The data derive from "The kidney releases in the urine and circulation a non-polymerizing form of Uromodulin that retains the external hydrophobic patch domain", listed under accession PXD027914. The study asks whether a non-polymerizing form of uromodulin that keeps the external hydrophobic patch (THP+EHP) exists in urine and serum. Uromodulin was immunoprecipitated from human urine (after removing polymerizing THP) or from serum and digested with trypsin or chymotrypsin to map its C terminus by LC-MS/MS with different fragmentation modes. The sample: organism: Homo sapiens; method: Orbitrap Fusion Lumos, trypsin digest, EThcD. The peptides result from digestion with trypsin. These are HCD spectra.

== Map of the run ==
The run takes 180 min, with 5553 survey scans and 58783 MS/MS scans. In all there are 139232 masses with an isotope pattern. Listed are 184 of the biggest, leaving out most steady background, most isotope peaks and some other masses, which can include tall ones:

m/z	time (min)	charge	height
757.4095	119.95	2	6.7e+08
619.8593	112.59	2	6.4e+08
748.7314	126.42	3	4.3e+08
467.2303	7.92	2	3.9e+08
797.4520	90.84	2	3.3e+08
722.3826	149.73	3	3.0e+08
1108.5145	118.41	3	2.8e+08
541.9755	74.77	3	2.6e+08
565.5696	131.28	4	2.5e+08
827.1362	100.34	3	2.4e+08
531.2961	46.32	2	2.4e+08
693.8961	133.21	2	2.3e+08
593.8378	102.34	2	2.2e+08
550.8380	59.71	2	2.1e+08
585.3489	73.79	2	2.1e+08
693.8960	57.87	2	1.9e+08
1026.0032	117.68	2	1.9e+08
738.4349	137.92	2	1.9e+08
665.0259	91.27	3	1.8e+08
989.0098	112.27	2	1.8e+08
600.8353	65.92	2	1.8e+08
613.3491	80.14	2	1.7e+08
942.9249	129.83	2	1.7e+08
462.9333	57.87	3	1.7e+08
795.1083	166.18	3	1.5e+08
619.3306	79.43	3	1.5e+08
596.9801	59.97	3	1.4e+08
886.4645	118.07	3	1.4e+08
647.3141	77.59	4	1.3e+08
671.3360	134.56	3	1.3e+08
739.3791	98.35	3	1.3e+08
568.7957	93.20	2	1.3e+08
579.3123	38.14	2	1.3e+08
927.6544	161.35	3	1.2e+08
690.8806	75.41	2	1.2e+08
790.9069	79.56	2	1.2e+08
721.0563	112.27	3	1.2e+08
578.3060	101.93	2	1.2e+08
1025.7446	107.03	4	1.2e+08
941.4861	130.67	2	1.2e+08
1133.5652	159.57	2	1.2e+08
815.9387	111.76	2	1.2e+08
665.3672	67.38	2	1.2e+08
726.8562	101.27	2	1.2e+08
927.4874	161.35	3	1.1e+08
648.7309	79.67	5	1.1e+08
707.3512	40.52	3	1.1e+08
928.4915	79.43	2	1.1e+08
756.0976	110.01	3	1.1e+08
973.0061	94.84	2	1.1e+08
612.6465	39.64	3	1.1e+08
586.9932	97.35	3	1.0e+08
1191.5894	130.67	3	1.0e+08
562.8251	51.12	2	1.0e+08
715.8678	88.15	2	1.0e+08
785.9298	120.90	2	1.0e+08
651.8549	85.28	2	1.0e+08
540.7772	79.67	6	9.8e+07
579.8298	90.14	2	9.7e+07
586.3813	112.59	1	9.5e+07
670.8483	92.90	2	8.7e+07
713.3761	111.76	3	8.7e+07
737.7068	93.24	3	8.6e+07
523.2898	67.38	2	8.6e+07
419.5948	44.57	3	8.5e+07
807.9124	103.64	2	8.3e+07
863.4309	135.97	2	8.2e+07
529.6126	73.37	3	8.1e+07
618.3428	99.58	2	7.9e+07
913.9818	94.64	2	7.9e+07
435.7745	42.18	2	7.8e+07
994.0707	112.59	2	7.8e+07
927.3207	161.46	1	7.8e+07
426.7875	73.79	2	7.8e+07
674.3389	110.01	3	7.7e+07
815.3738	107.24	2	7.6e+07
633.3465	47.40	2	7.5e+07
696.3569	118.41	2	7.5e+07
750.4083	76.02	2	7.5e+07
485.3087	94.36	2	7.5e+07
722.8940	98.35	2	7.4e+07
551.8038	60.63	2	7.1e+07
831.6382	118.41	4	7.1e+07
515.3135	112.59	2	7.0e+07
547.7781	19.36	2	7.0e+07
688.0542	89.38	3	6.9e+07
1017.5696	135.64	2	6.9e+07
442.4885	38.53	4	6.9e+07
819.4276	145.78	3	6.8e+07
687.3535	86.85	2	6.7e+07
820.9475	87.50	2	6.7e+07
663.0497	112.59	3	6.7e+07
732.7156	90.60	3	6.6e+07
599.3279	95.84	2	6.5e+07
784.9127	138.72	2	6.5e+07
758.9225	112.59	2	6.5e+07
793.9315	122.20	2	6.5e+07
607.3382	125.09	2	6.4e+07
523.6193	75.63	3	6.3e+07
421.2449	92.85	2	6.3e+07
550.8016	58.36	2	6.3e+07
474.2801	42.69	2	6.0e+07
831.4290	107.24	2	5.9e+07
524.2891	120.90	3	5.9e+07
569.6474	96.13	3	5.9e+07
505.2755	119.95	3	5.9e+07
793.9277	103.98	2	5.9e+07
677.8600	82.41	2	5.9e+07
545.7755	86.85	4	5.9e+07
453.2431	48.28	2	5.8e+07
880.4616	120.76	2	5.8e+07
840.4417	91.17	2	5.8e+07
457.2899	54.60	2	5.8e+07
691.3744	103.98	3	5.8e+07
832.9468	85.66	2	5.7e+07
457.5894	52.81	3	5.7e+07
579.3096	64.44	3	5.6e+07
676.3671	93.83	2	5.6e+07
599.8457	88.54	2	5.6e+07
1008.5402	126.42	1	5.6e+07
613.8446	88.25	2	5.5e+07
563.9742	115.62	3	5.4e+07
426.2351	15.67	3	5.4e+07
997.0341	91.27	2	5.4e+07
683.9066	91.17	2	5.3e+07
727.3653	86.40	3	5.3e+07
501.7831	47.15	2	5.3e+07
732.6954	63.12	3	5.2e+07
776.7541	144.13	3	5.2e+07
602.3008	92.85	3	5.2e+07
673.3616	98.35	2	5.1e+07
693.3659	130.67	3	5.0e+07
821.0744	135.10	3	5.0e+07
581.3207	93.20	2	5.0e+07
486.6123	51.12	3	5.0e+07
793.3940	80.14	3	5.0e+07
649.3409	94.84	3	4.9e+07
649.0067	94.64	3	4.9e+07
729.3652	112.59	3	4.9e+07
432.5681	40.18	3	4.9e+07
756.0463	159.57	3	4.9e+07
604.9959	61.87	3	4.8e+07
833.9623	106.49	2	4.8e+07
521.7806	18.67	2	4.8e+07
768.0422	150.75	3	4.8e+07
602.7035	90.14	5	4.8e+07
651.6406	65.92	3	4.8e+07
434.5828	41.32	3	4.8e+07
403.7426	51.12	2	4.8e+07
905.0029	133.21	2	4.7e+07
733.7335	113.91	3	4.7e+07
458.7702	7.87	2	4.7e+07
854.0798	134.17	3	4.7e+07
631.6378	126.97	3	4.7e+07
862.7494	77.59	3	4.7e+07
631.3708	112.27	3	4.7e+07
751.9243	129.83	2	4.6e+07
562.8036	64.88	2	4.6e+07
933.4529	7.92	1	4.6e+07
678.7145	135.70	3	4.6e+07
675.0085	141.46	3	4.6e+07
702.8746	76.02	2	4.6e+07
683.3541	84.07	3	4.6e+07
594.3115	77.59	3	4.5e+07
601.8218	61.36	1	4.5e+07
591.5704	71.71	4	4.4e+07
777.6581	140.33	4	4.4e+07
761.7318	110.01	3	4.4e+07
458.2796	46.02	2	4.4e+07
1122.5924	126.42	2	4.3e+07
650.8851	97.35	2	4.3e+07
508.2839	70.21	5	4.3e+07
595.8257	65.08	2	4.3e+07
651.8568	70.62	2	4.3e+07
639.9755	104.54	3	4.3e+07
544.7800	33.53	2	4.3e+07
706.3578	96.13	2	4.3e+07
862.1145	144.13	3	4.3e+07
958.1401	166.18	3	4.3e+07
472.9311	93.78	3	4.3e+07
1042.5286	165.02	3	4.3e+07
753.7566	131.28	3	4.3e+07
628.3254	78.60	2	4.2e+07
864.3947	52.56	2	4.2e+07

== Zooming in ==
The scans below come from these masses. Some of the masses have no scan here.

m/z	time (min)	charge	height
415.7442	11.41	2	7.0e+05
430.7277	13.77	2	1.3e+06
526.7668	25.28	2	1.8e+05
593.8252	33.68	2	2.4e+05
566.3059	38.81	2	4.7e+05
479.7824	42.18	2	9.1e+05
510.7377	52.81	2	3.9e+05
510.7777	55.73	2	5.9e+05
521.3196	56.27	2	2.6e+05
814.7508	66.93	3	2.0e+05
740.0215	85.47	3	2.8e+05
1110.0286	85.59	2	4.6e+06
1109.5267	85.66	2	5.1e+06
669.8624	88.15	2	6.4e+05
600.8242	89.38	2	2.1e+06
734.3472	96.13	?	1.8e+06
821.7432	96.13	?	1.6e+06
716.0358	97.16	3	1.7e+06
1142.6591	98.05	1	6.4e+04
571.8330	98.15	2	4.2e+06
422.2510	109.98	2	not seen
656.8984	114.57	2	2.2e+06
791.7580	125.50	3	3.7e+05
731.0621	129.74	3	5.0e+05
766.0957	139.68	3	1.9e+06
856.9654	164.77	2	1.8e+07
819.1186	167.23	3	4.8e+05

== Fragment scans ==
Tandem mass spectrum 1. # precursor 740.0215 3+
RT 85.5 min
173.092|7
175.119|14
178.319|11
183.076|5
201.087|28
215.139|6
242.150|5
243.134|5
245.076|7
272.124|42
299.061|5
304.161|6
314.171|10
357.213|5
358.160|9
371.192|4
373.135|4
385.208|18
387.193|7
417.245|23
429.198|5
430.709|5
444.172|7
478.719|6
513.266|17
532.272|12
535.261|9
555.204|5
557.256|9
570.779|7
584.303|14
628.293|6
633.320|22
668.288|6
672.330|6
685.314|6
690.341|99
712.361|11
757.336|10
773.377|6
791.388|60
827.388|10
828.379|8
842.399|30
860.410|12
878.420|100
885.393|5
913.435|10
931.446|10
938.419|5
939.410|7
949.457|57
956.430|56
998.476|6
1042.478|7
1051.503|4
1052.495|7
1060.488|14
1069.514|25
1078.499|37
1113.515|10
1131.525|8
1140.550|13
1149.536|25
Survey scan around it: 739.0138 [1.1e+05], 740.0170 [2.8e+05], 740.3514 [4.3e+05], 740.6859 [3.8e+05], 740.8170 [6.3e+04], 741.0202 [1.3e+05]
Marked peaks:
mz,ion
175.12,y1+ +R
304.16,y2+ +E
417.25,y3+ +L
532.27,y4+ +D
633.32,y5+ +T
690.34,y6+ +G
791.39,y7+ +T
878.42,y8+ +S
949.46,y9+ +A
1078.50,y10+ +E
1149.54,y11+ +A
272.12,b3+ +AAE
385.21,b4+ +L
513.27,b5+ +Q
584.30,b6+ +A
712.36,b7+ +Q
827.39,b8+ +D
956.43,b9+ +E
1069.51,b10+ +L
1140.55,b11+ +A
672.33,y6-H2O+
773.38,y7-H2O+
387.19,y7-H2O++
860.41,y8-H2O+
430.71,y8-H2O++
931.45,y9-H2O+
1060.49,y10-H2O+
1131.53,y11-H2O+
938.42,b9-H2O+
939.41,b9-NH3+
1051.50,b10-H2O+
1052.50,b10-NH3+
357.21,a4+
173.09,AE-CO internal
183.08,AE-H2O internal
201.09,AE internal
215.14,EL-CO internal
242.15,LQ internal
243.13,EL internal
245.08,DE internal
314.17,AEL internal
358.16,DEL internal
371.19,ELQ internal
373.14,QDE internal
429.20,DELA internal
444.17,AQDE internal
What it could be:
- AAELQAQDELAEASTGTDLER	99%

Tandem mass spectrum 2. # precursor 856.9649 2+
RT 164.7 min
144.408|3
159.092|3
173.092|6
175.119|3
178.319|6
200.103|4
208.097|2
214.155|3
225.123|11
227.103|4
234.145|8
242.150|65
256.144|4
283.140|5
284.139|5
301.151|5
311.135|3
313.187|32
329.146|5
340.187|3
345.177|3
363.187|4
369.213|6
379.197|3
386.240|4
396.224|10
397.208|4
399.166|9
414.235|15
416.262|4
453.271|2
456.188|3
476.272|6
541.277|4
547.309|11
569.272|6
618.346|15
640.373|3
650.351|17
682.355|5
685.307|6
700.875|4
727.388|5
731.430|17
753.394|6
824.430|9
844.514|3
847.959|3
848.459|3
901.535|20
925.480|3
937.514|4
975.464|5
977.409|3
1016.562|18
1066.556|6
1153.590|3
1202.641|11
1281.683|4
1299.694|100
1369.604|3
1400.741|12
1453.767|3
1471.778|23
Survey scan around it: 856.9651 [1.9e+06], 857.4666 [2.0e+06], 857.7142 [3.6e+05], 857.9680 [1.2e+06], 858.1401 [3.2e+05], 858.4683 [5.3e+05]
Marked peaks:
mz,ion
234.15,y2+ +SK
363.19,y3+ +E
476.27,y4+ +L
547.31,y5+ +A
618.35,y6+ +A
731.43,y7+ +L
844.51,y8+ +I
901.54,y9+ +G
1016.56,y10+ +D
1202.64,y11+ +W
1299.69,y12+ +P
650.35,y12++
1400.74,y13+ +T
700.88,y13++
1471.78,y14+ +A
242.15,b2+ +LQ
313.19,b3+ +A
414.24,b4+ +T
345.18,y3-H2O+
1281.68,y12-H2O+
1453.77,y14-H2O+
727.39,y14-H2O++
225.12,b2-NH3+
396.22,b4-H2O+
397.21,b4-NH3+
214.16,a2+
386.24,a4+
847.96,precursor-H2O++
848.46,precursor-NH3++
173.09,AT internal
200.10,QA internal
256.14,PW-CO internal
283.14,QAT-H2O internal
284.14,PW internal
301.15,QAT internal
399.17,PWD internal
456.19,PWDG internal
569.27,PWDGI internal
682.36,PWDGIL internal
159.09,immonium W
What it could be:
- LQATPWDGILAALESK	99%

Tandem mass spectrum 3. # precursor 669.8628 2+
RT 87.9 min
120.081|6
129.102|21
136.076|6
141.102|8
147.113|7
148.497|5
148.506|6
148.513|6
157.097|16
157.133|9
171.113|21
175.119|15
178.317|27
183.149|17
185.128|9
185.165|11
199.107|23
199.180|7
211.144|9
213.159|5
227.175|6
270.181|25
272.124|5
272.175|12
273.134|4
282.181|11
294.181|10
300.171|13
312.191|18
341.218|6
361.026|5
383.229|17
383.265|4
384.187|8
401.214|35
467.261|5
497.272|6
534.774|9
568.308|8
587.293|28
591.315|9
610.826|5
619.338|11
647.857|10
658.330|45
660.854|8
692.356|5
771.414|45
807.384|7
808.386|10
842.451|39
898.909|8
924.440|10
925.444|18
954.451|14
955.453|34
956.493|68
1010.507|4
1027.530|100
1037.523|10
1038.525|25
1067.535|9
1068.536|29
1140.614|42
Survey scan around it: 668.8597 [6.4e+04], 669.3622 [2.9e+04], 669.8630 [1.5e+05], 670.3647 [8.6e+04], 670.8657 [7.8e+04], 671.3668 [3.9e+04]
Marked peaks:
mz,ion
175.12,y1+ +R
401.21,y3+ +PE
587.29,y4+ +W
658.33,y5+ +A
771.41,y6+ +L
842.45,y7+ +A
956.49,y8+ +N
1027.53,y9+ +A
1140.61,y10+ +I
619.34,y11++ +P
199.11,b2+ +TP
312.19,b3+ +I
383.23,b4+ +A
497.27,b5+ +N
568.31,b6+ +A
384.19,y3-NH3+
1010.51,y9-NH3+
610.83,y11-NH3++
294.18,b3-H2O+
171.11,a2+
660.85,precursor-H2O++
157.13,IA-CO internal
183.15,PI-CO internal
185.13,IA internal
211.14,PI internal
282.18,PIA internal
467.26,PIANA internal
What it could be:
- TPIANALAWPER	99%

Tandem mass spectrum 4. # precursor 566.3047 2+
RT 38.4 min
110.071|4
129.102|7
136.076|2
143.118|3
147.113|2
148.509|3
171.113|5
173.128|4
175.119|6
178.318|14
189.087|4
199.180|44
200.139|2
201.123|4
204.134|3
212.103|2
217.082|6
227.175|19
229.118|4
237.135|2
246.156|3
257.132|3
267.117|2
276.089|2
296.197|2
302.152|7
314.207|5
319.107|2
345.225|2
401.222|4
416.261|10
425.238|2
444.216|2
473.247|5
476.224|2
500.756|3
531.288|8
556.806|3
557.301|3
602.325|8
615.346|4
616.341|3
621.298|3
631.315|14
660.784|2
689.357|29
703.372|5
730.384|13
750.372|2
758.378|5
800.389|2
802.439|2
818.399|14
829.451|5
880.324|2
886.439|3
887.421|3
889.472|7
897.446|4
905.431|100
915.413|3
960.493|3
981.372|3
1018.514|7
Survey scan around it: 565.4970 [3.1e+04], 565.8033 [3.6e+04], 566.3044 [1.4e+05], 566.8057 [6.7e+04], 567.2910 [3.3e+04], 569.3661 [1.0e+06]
Marked peaks:
mz,ion
175.12,y1+ +R
246.16,y2+ +A
345.23,y3+ +V
416.26,y4+ +A
531.29,y5+ +D
602.33,y6+ +A
689.36,y7+ +S
818.40,y8+ +E
905.43,y9+ +S
1018.51,y10+ +L
227.18,b2+ +LL
314.21,b3+ +S
800.39,y8-H2O+
887.42,y9-H2O+
444.22,y9-H2O++
500.76,y10-H2O++
296.20,b3-H2O+
425.24,b4-H2O+
199.18,a2+
557.30,precursor-H2O++
143.12,AV-CO internal
171.11,AV internal
173.13,LS-CO internal
189.09,SE-CO internal
201.12,LS internal
217.08,SE internal
What it could be:
- LLSESADAVAR	99%

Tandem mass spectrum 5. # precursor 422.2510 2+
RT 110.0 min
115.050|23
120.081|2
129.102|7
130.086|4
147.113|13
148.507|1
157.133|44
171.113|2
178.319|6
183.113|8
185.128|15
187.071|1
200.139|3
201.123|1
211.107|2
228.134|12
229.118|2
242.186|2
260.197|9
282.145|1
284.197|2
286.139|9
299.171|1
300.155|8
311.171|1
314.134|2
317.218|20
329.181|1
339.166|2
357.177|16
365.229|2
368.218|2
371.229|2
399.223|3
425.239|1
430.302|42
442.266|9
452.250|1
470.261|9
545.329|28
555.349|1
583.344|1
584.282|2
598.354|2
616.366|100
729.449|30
Marked peaks: nothing assigned
What it could be: none found

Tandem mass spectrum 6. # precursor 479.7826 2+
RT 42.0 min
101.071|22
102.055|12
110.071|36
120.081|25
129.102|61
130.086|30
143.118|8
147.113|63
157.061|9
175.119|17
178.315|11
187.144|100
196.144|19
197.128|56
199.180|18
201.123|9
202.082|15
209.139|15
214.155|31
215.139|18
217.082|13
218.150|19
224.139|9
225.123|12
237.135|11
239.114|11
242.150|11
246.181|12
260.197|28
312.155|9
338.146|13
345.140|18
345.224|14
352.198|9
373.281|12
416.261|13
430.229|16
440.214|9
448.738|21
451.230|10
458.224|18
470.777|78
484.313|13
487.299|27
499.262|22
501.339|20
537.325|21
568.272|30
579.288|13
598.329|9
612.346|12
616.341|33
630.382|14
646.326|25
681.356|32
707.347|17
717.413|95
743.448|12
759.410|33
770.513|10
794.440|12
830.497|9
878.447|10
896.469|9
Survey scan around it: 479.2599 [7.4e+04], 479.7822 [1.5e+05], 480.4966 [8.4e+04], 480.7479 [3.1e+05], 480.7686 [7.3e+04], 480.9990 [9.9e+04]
Marked peaks:
mz,ion
147.11,y1+ +K
260.20,y2+ +L
717.41,y6+
830.50,y7+ +L
242.15,b2+ +QL
129.10,y1-H2O+
130.09,y1-NH3+
224.14,b2-H2O+
225.12,b2-NH3+
681.36,b6-H2O+
794.44,b7-H2O+
101.07,a1+
214.16,a2+
470.78,precursor-H2O++
345.14,ENT internal
458.22,IENT internal
102.06,immonium E
What it could be:
- QLIENTLK	85%

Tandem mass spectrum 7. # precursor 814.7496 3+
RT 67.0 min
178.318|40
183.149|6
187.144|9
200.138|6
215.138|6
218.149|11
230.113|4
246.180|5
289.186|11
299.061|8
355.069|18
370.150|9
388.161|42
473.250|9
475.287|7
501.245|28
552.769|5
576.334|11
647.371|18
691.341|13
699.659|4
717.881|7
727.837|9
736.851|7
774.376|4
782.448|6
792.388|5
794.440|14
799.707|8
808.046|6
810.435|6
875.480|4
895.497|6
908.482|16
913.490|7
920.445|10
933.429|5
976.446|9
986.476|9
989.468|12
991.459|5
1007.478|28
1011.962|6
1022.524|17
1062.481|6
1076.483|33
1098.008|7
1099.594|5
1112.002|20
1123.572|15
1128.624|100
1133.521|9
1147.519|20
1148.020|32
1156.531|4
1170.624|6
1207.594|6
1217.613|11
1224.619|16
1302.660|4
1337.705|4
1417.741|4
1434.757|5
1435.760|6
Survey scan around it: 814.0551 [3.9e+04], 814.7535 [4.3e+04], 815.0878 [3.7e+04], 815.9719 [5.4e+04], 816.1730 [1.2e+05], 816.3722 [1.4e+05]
Marked peaks:
mz,ion
246.18,y2+ +VK
475.29,y4+ +TQ
576.33,y5+ +T
647.37,y6+ +A
794.44,y7+ +F
908.48,y8+ +N
1022.52,y9+ +N
1123.57,y10+ +T
1224.62,y11+ +T
1337.71,y12+ +L
1434.76,y13+ +P
717.88,y13++
691.34,b6+
792.39,b7+ +T
920.45,b8+ +Q
1007.48,b9+ +S
552.77,b10++ +P
1217.61,b11+ +L
1207.59,y11-NH3+
1417.74,y13-NH3+
774.38,b7-H2O+
989.47,b9-H2O+
1435.76,y13+ isotope
What it could be:
- KNVEGYTQSPLTTNNFATTQVK at M+1	99%

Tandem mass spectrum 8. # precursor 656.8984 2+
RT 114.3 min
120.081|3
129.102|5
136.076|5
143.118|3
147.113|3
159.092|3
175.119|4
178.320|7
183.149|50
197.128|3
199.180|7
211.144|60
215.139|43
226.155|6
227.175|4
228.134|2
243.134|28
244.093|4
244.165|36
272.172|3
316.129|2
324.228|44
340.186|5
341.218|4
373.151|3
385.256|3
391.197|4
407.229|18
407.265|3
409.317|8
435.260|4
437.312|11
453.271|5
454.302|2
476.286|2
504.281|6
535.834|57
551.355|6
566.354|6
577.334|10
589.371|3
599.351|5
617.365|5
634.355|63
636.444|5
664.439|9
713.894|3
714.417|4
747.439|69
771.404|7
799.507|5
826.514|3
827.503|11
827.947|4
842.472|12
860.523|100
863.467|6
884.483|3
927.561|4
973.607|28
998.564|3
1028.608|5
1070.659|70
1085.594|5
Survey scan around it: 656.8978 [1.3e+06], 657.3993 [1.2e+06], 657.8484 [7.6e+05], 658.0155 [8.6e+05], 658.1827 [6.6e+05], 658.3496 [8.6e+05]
Marked peaks:
mz,ion
147.11,y1+ +K
244.17,y2+ +P
407.23,y3+ +Y
577.33,y5+ +GL
634.36,y6+ +G
747.44,y7+ +I
860.52,y8+ +L
973.61,y9+ +L
1070.66,y10+ +P
535.83,y10++
243.13,b2+ +LE
340.19,b3+ +P
453.27,b4+ +L
566.35,b5+ +L
129.10,y1-H2O+
226.16,y2-H2O+
435.26,b4-H2O+
215.14,a2+
183.15,PL-CO internal
199.18,LL-CO internal
211.14,PL internal
227.18,LL internal
228.13,IGG internal
324.23,PLL internal
341.22,LIGG internal
391.20,GGLY internal
437.31,PLLI internal
551.36,PLLIGG internal
136.08,immonium Y
What it could be:
- LEPLLIGGLYPK	50%
- LEPLLIGGIYPK	50%
The sequence fits with Ile and with Leu.

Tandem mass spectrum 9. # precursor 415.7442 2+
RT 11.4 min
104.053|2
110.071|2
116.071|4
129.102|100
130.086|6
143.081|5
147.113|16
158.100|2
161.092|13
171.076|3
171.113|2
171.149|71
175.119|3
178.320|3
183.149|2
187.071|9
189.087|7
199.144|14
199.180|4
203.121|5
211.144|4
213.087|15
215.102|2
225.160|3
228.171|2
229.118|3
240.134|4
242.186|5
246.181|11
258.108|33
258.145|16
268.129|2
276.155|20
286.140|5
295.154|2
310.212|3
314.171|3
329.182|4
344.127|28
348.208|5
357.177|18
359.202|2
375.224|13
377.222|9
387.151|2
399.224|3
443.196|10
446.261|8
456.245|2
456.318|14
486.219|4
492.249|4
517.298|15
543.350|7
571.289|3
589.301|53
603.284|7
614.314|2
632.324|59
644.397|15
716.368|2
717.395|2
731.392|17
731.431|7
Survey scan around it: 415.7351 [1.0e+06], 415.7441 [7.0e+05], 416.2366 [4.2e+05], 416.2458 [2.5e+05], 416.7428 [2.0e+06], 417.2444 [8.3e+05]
Marked peaks:
mz,ion
147.11,y1+ +K
246.18,y2+ +V
377.22,y3+ +M
492.25,y4+ +D
589.30,y5+ +P
295.15,y5++
717.40,y6+ +K
359.20,y6++
242.19,b2+ +LK
129.10,y1-H2O+
130.09,y1-NH3+
228.17,y2-H2O+
571.29,y5-H2O+
225.16,b2-NH3+
104.05,immonium M
What it could be:
- LKPDMVK	98%
Likely co-fragmented peptide: VVDAAVEK (2+, m/z 415.74): b2+ 199.14, y2+ 276.16, b3+ 314.17, y3+ 375.22, y4+ 446.26, b5+ 456.25, y5+ 517.30, y6+ 632.32, y7+ 731.39

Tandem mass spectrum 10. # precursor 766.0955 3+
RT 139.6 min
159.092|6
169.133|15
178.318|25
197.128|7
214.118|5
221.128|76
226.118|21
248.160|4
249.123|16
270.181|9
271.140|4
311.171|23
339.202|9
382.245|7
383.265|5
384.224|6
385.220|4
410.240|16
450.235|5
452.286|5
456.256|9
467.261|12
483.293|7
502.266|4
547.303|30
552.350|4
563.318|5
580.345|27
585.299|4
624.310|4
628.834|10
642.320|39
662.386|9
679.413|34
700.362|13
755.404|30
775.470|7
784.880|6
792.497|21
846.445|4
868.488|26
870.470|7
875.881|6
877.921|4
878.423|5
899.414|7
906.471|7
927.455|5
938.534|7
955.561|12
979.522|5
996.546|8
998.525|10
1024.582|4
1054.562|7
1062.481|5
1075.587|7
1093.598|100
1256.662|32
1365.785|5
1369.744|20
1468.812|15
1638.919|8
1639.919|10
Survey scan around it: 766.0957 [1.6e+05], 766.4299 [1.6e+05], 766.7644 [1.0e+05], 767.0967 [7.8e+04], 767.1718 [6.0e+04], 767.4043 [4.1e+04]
Marked peaks:
mz,ion
248.16,y2+ +TK
385.22,y3+ +H
456.26,y4+ +A
585.30,y5+ +E
642.32,y6+ +G
755.40,y7+ +L
868.49,y8+ +L
996.55,y9+ +Q
1093.60,y10+ +P
547.30,y10++
1256.66,y11+ +Y
628.83,y11++
1369.74,y12+ +I
1468.81,y13+ +V
1638.92,y15+ +GI
1024.58,y19++
249.12,b2+ +TF
1075.59,b20++
624.31,y6-H2O+
979.52,y9-NH3+
221.13,a2+
169.13,PV-CO internal
197.13,PV internal
214.12,VN internal
226.12,PQ internal
270.18,VGI internal
271.14,NVG internal
311.17,PVN internal
339.20,PQL internal
383.27,GIVI internal
384.22,NVGI internal
410.24,PVNV internal
452.29,PQLL internal
467.26,PVNVG internal
502.27,IYPQ internal
580.35,PVNVGI internal
1639.92,y15+ isotope
What it could be:
- TFPVNVGIVIYPQLLGEAHTK	99%

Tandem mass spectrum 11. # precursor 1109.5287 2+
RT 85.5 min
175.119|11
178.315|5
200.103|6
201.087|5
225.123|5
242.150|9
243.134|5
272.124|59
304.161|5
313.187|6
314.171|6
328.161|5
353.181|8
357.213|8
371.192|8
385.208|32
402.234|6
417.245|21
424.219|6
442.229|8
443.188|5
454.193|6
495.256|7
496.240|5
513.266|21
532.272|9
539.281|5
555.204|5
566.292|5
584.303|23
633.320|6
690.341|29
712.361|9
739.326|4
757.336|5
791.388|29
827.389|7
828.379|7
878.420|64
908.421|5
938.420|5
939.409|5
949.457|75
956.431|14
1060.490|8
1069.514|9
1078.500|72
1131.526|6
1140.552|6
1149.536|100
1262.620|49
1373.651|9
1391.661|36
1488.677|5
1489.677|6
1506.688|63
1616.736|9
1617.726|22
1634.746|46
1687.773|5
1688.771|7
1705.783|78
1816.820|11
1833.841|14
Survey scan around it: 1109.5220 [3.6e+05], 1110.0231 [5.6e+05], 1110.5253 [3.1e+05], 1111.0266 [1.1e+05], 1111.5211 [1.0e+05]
The same neutral mass as scan 1, at another charge and at about the same time. The peaks in common include scan 1's y4+, y5+, y6+, y7+, y8+, y9+, y10+ and y11+.
Marked peaks:
mz,ion
175.12,y1+ +R
304.16,y2+ +E
417.25,y3+ +L
532.27,y4+ +D
633.32,y5+ +T
690.34,y6+ +G
791.39,y7+ +T
878.42,y8+ +S
949.46,y9+ +A
1078.50,y10+ +E
1149.54,y11+ +A
1262.62,y12+ +L
1391.66,y13+ +E
1506.69,y14+ +D
1634.75,y15+ +Q
1705.78,y16+ +A
1833.84,y17+ +Q
272.12,b3+ +AAE
385.21,b4+ +L
513.27,b5+ +Q
584.30,b6+ +A
712.36,b7+ +Q
827.39,b8+ +D
956.43,b9+ +E
1069.51,b10+ +L
1140.55,b11+ +A
1060.49,y10-H2O+
1131.53,y11-H2O+
1373.65,y13-H2O+
1488.68,y14-H2O+
1489.68,y14-NH3+
1616.74,y15-H2O+
1617.73,y15-NH3+
1687.77,y16-H2O+
1688.77,y16-NH3+
1816.82,y17-NH3+
908.42,y17-H2O++
495.26,b5-H2O+
496.24,b5-NH3+
566.29,b6-H2O+
938.42,b9-H2O+
939.41,b9-NH3+
357.21,a4+
200.10,QA internal
201.09,AE internal
225.12,EL-H2O internal
242.15,LQ internal
243.13,EL internal
313.19,LQA internal
314.17,AEL internal
328.16,QAQ internal
353.18,ELQ-H2O internal
371.19,ELQ internal
442.23,AELQ internal
443.19,QAQD internal
What it could be:
- AAELQAQDELAEASTGTDLER	99%

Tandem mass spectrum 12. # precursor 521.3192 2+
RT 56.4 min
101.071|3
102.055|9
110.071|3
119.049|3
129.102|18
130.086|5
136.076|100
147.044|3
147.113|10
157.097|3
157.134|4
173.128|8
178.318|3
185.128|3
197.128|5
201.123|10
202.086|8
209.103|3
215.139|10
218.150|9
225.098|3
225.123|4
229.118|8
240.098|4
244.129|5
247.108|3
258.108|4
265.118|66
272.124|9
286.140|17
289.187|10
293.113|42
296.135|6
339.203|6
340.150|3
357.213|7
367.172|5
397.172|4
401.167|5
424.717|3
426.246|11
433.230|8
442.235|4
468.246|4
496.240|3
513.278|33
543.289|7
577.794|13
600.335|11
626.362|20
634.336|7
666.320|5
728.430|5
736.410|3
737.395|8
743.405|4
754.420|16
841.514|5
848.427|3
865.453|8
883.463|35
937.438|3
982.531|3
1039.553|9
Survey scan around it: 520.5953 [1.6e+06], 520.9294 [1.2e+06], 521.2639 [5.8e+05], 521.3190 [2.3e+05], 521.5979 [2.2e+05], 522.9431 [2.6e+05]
Marked peaks:
mz,ion
147.11,y1+ +K
218.15,y2+ +A
600.34,y6+
728.43,y7+ +K
841.51,y8+ +I
201.12,b2+ +SI
129.10,y1-H2O+
130.09,y1-NH3+
173.13,a2+
What it could be:
- SIIKPDAVAK	75%

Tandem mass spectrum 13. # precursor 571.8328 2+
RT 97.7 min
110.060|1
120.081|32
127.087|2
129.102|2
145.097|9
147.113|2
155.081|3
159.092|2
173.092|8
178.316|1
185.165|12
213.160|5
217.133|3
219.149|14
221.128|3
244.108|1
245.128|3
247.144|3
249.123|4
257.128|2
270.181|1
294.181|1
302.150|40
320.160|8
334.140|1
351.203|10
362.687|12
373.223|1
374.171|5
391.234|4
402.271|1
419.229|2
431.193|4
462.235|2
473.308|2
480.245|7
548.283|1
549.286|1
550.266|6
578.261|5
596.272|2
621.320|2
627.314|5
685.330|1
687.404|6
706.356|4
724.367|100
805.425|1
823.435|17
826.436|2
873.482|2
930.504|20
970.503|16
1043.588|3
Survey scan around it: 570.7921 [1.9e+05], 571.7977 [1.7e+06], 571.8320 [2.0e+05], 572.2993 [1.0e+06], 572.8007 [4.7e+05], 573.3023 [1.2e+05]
Marked peaks:
mz,ion
147.11,y1+ +K
402.27,y4+ +GVV
473.31,y5+ +A
687.40,y7+ +DV
873.48,y8+ +W
930.50,y9+ +G
1043.59,y10+ +L
213.16,b2+ +VL
270.18,b3+ +G
129.10,y1-H2O+
185.17,a2+
159.09,immonium W
What it could be:
- VLGWDVAGVVK	90%
Likely co-fragmented peptide: ATFVPFEGFK (2+, m/z 571.80): b2+ 173.09, y2+ 294.18, b3+ 320.16, y3+ 351.20, b4+ 419.23, y4+ 480.25, y5+ 627.31, y6+ 724.37, y7+ 823.44, y8+ 970.50

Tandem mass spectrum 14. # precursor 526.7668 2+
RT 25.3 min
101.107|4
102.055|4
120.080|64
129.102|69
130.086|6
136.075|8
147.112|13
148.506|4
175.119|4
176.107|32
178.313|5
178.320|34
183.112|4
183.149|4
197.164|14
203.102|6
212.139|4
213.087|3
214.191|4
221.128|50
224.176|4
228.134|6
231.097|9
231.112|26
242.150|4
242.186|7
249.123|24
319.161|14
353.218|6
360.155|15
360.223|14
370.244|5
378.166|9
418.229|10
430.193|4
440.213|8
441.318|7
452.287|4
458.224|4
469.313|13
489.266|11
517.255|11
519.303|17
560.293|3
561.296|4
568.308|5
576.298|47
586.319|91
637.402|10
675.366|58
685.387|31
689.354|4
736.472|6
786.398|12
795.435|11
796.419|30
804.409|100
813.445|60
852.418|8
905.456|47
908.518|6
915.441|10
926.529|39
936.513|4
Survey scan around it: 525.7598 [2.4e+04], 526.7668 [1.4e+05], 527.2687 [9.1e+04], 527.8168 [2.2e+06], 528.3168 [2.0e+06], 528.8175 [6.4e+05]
Marked peaks:
mz,ion
147.11,y1+ +K
360.22,y4+ +GGV
489.27,y5+ +E
576.30,y6+ +S
675.37,y7+ +V
804.41,y8+ +E
905.46,y9+ +T
249.12,b2+ +FT
378.17,b3+ +E
129.10,y1-H2O+
130.09,y1-NH3+
786.40,y8-H2O+
231.11,b2-H2O+
360.16,b3-H2O+
221.13,a2+
203.10,TE-CO internal
213.09,TE-H2O internal
231.10,TE internal
101.11,immonium K
102.06,immonium E
120.08,immonium F
What it could be:
- FTEVSEGGVK	99%

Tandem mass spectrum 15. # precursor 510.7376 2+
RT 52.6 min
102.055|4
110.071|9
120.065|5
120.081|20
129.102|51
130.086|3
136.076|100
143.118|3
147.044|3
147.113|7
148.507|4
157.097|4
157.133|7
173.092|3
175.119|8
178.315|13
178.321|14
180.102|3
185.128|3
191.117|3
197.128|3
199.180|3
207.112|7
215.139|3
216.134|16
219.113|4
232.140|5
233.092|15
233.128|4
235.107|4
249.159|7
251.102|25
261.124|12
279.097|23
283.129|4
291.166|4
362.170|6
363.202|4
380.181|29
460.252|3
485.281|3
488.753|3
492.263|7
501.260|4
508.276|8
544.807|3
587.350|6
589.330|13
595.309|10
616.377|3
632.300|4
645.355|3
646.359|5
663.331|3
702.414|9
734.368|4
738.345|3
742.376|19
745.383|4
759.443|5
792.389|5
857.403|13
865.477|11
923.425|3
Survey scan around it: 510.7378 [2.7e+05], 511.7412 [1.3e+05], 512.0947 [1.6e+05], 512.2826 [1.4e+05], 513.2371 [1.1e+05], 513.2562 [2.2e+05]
Marked peaks:
mz,ion
120.07,y1+ +T
283.13,y2+ +Y
380.18,y3+ +P
508.28,y4+ +K
595.31,y5+ +S
742.38,y6+ +F
857.40,y7+ +D
279.10,b2+ +YD
738.35,b6+
102.06,y1-H2O+
362.17,y3-H2O+
251.10,a2+
207.11,FS-CO internal
216.13,SK internal
233.13,PY-CO internal
235.11,FS internal
261.12,PY internal
363.20,FSK internal
460.25,FSKP internal
120.08,immonium F
136.08,immonium Y
What it could be:
- YDFSKPYT	99%

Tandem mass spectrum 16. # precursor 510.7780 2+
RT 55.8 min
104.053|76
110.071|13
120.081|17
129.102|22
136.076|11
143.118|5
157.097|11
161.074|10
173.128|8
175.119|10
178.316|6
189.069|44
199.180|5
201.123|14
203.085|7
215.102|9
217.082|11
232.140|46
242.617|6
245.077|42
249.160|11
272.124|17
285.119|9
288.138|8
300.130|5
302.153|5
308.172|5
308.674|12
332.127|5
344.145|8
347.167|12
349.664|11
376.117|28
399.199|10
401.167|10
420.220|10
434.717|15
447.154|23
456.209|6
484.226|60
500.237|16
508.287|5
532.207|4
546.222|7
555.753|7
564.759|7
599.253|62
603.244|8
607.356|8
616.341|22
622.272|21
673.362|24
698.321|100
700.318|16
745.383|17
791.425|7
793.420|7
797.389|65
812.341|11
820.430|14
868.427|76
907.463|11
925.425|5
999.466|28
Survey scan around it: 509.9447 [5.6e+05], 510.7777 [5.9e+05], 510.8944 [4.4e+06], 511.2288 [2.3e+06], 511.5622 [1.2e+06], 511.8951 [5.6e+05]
Marked peaks:
mz,ion
175.12,y1+ +R
420.22,y4+ +GST
616.34,y6+ +PV
308.67,y6++
673.36,y7+ +G
820.43,y8+ +F
907.46,y9+ +S
201.12,b2+ +LS
745.38,b8+
173.13,a2+
120.08,immonium F
What it could be:
- LSFGPVGSTR	90%

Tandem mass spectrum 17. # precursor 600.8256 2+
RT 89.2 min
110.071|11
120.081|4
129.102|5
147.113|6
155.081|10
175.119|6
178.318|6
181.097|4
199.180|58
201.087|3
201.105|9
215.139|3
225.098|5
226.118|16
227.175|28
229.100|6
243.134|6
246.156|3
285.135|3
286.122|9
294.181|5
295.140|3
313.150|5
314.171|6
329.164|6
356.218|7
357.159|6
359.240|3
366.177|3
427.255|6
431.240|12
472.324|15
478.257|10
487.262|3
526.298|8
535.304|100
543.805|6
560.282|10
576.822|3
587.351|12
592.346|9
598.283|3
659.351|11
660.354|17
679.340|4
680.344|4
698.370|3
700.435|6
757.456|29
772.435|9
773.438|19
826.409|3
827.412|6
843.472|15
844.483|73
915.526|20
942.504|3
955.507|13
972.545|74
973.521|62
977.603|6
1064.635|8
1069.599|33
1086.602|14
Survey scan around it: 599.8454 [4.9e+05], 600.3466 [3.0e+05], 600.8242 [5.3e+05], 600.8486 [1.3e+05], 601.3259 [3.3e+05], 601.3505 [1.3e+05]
Marked peaks:
mz,ion
175.12,y1+ +R
246.16,y2+ +A
359.24,y3+ +L
472.32,y4+ +L
587.35,y5+ +D
700.44,y6+ +L
757.46,y7+ +G
844.48,y8+ +S
915.53,y9+ +A
972.55,y10+ +G
1069.60,y11+ +P
535.30,y11++
229.10,b2+ +MP
286.12,b3+ +G
357.16,b4+ +A
526.30,y11-H2O++
201.11,a2+
329.16,a4+
155.08,PG internal
199.18,LL-CO internal
226.12,PGA internal
227.18,LL internal
313.15,PGAS internal
What it could be:
- MPGASGLDLLAR	99%

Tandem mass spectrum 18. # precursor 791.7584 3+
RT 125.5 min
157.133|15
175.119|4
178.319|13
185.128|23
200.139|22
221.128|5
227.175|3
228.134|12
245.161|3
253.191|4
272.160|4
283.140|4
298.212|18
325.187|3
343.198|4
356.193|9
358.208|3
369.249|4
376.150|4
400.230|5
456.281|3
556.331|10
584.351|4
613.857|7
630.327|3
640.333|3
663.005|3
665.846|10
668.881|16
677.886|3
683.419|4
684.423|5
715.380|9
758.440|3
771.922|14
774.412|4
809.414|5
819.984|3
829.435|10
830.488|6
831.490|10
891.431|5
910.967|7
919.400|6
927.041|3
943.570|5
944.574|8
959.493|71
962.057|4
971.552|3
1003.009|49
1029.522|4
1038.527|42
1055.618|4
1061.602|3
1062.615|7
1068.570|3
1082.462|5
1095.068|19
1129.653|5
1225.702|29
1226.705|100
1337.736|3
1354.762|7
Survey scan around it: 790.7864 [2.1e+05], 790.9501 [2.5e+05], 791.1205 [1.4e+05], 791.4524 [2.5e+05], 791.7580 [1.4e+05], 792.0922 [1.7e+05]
Marked peaks:
mz,ion
175.12,y1+ +R
400.23,y4+ +PAG
556.33,y5+ +R
630.33,y11++
665.85,y12++ +A
715.38,y13++ +V
771.92,y14++ +I
829.44,y15++ +D
910.97,y16++ +Y
959.49,y17++ +P
1003.01,y18++ +S
1038.53,y19++ +A
1095.07,y20++ +L
185.13,b2+ +AL
298.21,b3+ +L
369.25,b4+ +A
456.28,b5+ +S
1029.52,y19-H2O++
157.13,a2+
227.18,LL internal
272.16,LAS internal
376.15,PYD internal
What it could be:
- ALLASPYDIVAVYTQPDRPAGR	95%

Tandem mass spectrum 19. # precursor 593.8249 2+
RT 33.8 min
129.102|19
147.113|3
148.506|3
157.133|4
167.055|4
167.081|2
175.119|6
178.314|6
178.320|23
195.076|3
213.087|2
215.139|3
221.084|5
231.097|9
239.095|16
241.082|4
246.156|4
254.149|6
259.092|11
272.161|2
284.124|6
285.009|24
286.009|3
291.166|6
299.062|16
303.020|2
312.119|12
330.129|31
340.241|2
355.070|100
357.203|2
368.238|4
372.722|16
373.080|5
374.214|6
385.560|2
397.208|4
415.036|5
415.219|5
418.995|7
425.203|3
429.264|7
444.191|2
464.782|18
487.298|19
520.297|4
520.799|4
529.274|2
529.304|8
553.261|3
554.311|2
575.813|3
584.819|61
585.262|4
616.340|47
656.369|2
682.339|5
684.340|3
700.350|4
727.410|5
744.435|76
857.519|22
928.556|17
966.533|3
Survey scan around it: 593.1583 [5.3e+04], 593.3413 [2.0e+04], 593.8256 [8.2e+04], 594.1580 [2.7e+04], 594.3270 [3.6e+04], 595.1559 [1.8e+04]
Marked peaks:
mz,ion
175.12,y1+ +R
246.16,y2+ +A
374.21,y3+ +Q
487.30,y4+ +L
616.34,y5+ +E
744.44,y6+ +K
372.72,y6++
857.52,y7+ +I
429.26,y7++
928.56,y8+ +A
464.78,y8++
529.30,y9++ +E
259.09,b2+ +EE
330.13,b3+ +A
700.35,b6+ +IKE
727.41,y6-NH3+
520.30,y9-H2O++
241.08,b2-H2O+
312.12,b3-H2O+
425.20,b4-H2O+
682.34,b6-H2O+
231.10,a2+
584.82,precursor-H2O++
520.80,y9-H2O++ isotope
What it could be:
- EEAIKELQAR	99%

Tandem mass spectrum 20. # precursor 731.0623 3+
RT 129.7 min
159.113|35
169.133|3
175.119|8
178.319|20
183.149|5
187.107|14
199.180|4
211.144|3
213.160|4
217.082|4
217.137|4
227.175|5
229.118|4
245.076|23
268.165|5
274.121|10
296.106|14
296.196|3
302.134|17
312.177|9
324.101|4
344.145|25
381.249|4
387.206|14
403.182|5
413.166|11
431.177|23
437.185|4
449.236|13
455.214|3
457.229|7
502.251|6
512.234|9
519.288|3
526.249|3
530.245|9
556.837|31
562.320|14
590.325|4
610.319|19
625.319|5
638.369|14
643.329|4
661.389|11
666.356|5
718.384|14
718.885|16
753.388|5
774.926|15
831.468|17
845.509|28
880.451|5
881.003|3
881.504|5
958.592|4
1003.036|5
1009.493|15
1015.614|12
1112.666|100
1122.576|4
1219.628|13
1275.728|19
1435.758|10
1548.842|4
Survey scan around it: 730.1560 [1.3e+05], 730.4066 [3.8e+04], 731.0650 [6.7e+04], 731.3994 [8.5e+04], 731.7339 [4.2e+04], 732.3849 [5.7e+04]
Marked peaks:
mz,ion
175.12,y1+ +R
312.18,y2+ +H
449.24,y3+ +H
562.32,y4+ +I
661.39,y5+ +V
845.51,y7+ +LA
958.59,y8+ +I
1015.61,y9+ +G
1112.67,y10+ +P
556.84,y10++
1275.73,y11+ +Y
638.37,y11++
1435.76,y12+ +C(cam)
718.38,y12++
1548.84,y13+ +L
774.93,y13++
831.47,y14++ +L
881.00,y15++ +V
1003.04,y17++ +DE
187.11,b2+ +SV
302.13,b3+ +D
431.18,b4+ +E
530.25,b5+ +V
643.33,b6+ +L
413.17,b4-H2O+
512.23,b5-H2O+
625.32,b6-H2O+
159.11,a2+
403.18,a4+
502.25,a5+
199.18,LL-CO internal
213.16,VL internal
217.08,DE-CO internal
227.18,LL internal
229.12,EV internal
245.08,DE internal
268.17,PGI internal
274.12,LC(cam) internal
296.11,C(cam)Y-CO internal
324.10,C(cam)Y internal
344.15,VDE internal
381.25,PGIL internal
387.21,LLC(cam) internal
437.19,LC(cam)Y internal
457.23,DEVL internal
718.89,y12++ isotope
881.50,y15++ isotope
What it could be:
- SVDEVLLC(cam)YPGILAVIHHR	99%

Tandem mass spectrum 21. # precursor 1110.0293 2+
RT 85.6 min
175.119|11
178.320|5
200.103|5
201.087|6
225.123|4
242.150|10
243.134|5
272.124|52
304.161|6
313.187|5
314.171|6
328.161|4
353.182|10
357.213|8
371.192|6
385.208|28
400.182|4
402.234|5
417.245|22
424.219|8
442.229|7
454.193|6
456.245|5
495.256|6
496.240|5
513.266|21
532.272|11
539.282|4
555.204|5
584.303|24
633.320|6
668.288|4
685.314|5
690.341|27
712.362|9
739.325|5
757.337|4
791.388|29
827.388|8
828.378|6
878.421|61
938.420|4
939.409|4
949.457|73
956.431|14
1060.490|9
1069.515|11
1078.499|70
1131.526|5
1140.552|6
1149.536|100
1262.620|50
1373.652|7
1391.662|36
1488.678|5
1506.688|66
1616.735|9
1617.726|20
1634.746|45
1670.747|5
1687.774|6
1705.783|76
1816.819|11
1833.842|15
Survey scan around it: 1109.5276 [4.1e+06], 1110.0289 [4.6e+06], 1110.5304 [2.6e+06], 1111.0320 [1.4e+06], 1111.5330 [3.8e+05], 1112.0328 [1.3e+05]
Marked peaks:
mz,ion
175.12,y1+ +R
304.16,y2+ +E
417.25,y3+ +L
532.27,y4+ +D
633.32,y5+ +T
690.34,y6+ +G
791.39,y7+ +T
878.42,y8+ +S
949.46,y9+ +A
1078.50,y10+ +E
1149.54,y11+ +A
1262.62,y12+ +L
1391.66,y13+ +E
1506.69,y14+ +D
1634.75,y15+ +Q
1705.78,y16+ +A
1833.84,y17+ +Q
272.12,b3+ +AAE
385.21,b4+ +L
513.27,b5+ +Q
584.30,b6+ +A
712.36,b7+ +Q
827.39,b8+ +D
956.43,b9+ +E
1069.52,b10+ +L
1140.55,b11+ +A
1060.49,y10-H2O+
1131.53,y11-H2O+
1373.65,y13-H2O+
1488.68,y14-H2O+
1616.74,y15-H2O+
1617.73,y15-NH3+
1687.77,y16-H2O+
1816.82,y17-NH3+
495.26,b5-H2O+
496.24,b5-NH3+
938.42,b9-H2O+
939.41,b9-NH3+
357.21,a4+
200.10,QA internal
201.09,AE internal
225.12,EL-H2O internal
242.15,LQ internal
243.13,EL internal
313.19,LQA internal
314.17,AEL internal
328.16,QAQ internal
353.18,ELQ-H2O internal
371.19,ELQ internal
442.23,AELQ internal
What it could be:
- AAELQAQDELAEASTGTDLER at M+1	99%

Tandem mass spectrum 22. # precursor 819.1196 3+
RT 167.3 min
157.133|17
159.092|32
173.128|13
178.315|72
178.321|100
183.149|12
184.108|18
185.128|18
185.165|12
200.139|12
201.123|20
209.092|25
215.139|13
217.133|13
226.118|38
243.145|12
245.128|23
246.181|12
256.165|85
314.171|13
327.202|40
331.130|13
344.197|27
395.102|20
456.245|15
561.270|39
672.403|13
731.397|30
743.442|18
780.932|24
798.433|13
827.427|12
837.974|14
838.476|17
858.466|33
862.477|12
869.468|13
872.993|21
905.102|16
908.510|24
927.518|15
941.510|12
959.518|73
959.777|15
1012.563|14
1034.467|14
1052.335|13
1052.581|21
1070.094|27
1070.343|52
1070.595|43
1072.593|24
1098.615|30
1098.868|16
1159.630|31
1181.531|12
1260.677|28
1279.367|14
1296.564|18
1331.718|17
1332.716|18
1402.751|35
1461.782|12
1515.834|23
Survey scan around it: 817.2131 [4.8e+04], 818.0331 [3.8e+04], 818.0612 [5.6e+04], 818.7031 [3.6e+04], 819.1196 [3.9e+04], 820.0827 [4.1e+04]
Marked peaks:
mz,ion
246.18,y2+ +VK
173.13,y3++ +V
672.40,y6+ +AQQ
743.44,y7+ +A
858.47,y8+ +D
959.52,y9+ +T
1072.59,y10+ +L
1159.63,y11+ +S
1260.68,y12+ +T
1331.72,y13+ +A
1402.75,y14+ +A
1515.83,y15+ +I
256.17,b2+ +(carb)-VL
327.20,b3+ +A
456.25,b4+ +E
827.43,b8+
941.51,y9-H2O+
314.17,LAE internal
1332.72,y13+ isotope
What it could be:
- (carb)-VLAESGLNIIAATSLTDAAQQVVK	90%

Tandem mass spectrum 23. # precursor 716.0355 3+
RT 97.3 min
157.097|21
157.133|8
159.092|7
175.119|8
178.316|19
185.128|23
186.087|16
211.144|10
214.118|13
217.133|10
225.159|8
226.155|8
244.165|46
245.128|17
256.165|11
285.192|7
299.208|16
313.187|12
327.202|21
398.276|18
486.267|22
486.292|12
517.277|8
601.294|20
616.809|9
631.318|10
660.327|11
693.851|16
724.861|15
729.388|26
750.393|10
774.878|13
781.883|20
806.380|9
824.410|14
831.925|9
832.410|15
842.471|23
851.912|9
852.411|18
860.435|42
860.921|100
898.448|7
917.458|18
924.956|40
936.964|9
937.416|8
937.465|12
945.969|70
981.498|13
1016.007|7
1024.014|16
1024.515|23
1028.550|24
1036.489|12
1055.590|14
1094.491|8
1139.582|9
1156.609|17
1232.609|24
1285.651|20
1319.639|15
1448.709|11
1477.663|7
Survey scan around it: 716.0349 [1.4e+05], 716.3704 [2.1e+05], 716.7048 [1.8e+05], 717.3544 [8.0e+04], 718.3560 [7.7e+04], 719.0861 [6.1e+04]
Marked peaks:
mz,ion
244.17,y2+ +PK
486.27,y4+ +NQ
601.29,y5+ +D
729.39,y6+ +K
842.47,y7+ +L
1028.55,y8+ +W
1156.61,y9+ +Q
1285.65,y10+ +E
1448.71,y11+ +Y
724.86,y11++
781.88,y12++ +N
832.41,y13++ +T
860.92,y14++ +G
917.46,y15++ +L
945.97,y16++ +G
1024.01,y18++ +GV
157.10,b2+ +VG
256.17,b3+ +V
313.19,b4+ +G
226.16,y2-H2O+
1139.58,y9-NH3+
851.91,y14-H2O++
852.41,y14-NH3++
936.96,y16-H2O++
937.47,y16-NH3++
285.19,a4+
214.12,GVG internal
327.20,GVGL internal
159.09,immonium W
1024.52,y18++ isotope
What it could be:
- VGVGLGTNYEQWLKDNQPK	99%

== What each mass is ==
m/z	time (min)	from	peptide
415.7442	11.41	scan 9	LKPDMVK
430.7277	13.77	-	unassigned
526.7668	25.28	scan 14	FTEVSEGGVK
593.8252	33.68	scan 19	EEAIKELQAR
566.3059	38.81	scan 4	LLSESADAVAR
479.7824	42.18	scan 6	QLIENTLK
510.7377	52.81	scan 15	YDFSKPYT
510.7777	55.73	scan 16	LSFGPVGSTR
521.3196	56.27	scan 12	SIIKPDAVAK (uncertain)
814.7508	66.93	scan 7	KNVEGYTQSPLTTNNFATTQVK at M+1
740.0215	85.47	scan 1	AAELQAQDELAEASTGTDLER
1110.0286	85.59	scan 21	AAELQAQDELAEASTGTDLER at M+1
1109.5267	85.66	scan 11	AAELQAQDELAEASTGTDLER
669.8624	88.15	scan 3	TPIANALAWPER
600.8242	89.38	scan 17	MPGASGLDLLAR
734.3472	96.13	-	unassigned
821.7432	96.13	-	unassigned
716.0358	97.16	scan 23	VGVGLGTNYEQWLKDNQPK
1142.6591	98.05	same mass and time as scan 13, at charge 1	VLGWDVAGVVK
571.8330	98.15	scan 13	VLGWDVAGVVK
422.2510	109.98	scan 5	unassigned
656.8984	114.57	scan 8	LEPLLIGGLYPK (I or L uncertain)
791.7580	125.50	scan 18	ALLASPYDIVAVYTQPDRPAGR
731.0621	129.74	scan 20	SVDEVLLC(cam)YPGILAVIHHR
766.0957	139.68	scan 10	TFPVNVGIVIYPQLLGEAHTK
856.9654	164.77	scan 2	LQATPWDGILAALESK
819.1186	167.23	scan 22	(carb)-VLAESGLNIIAATSLTDAAQQVVK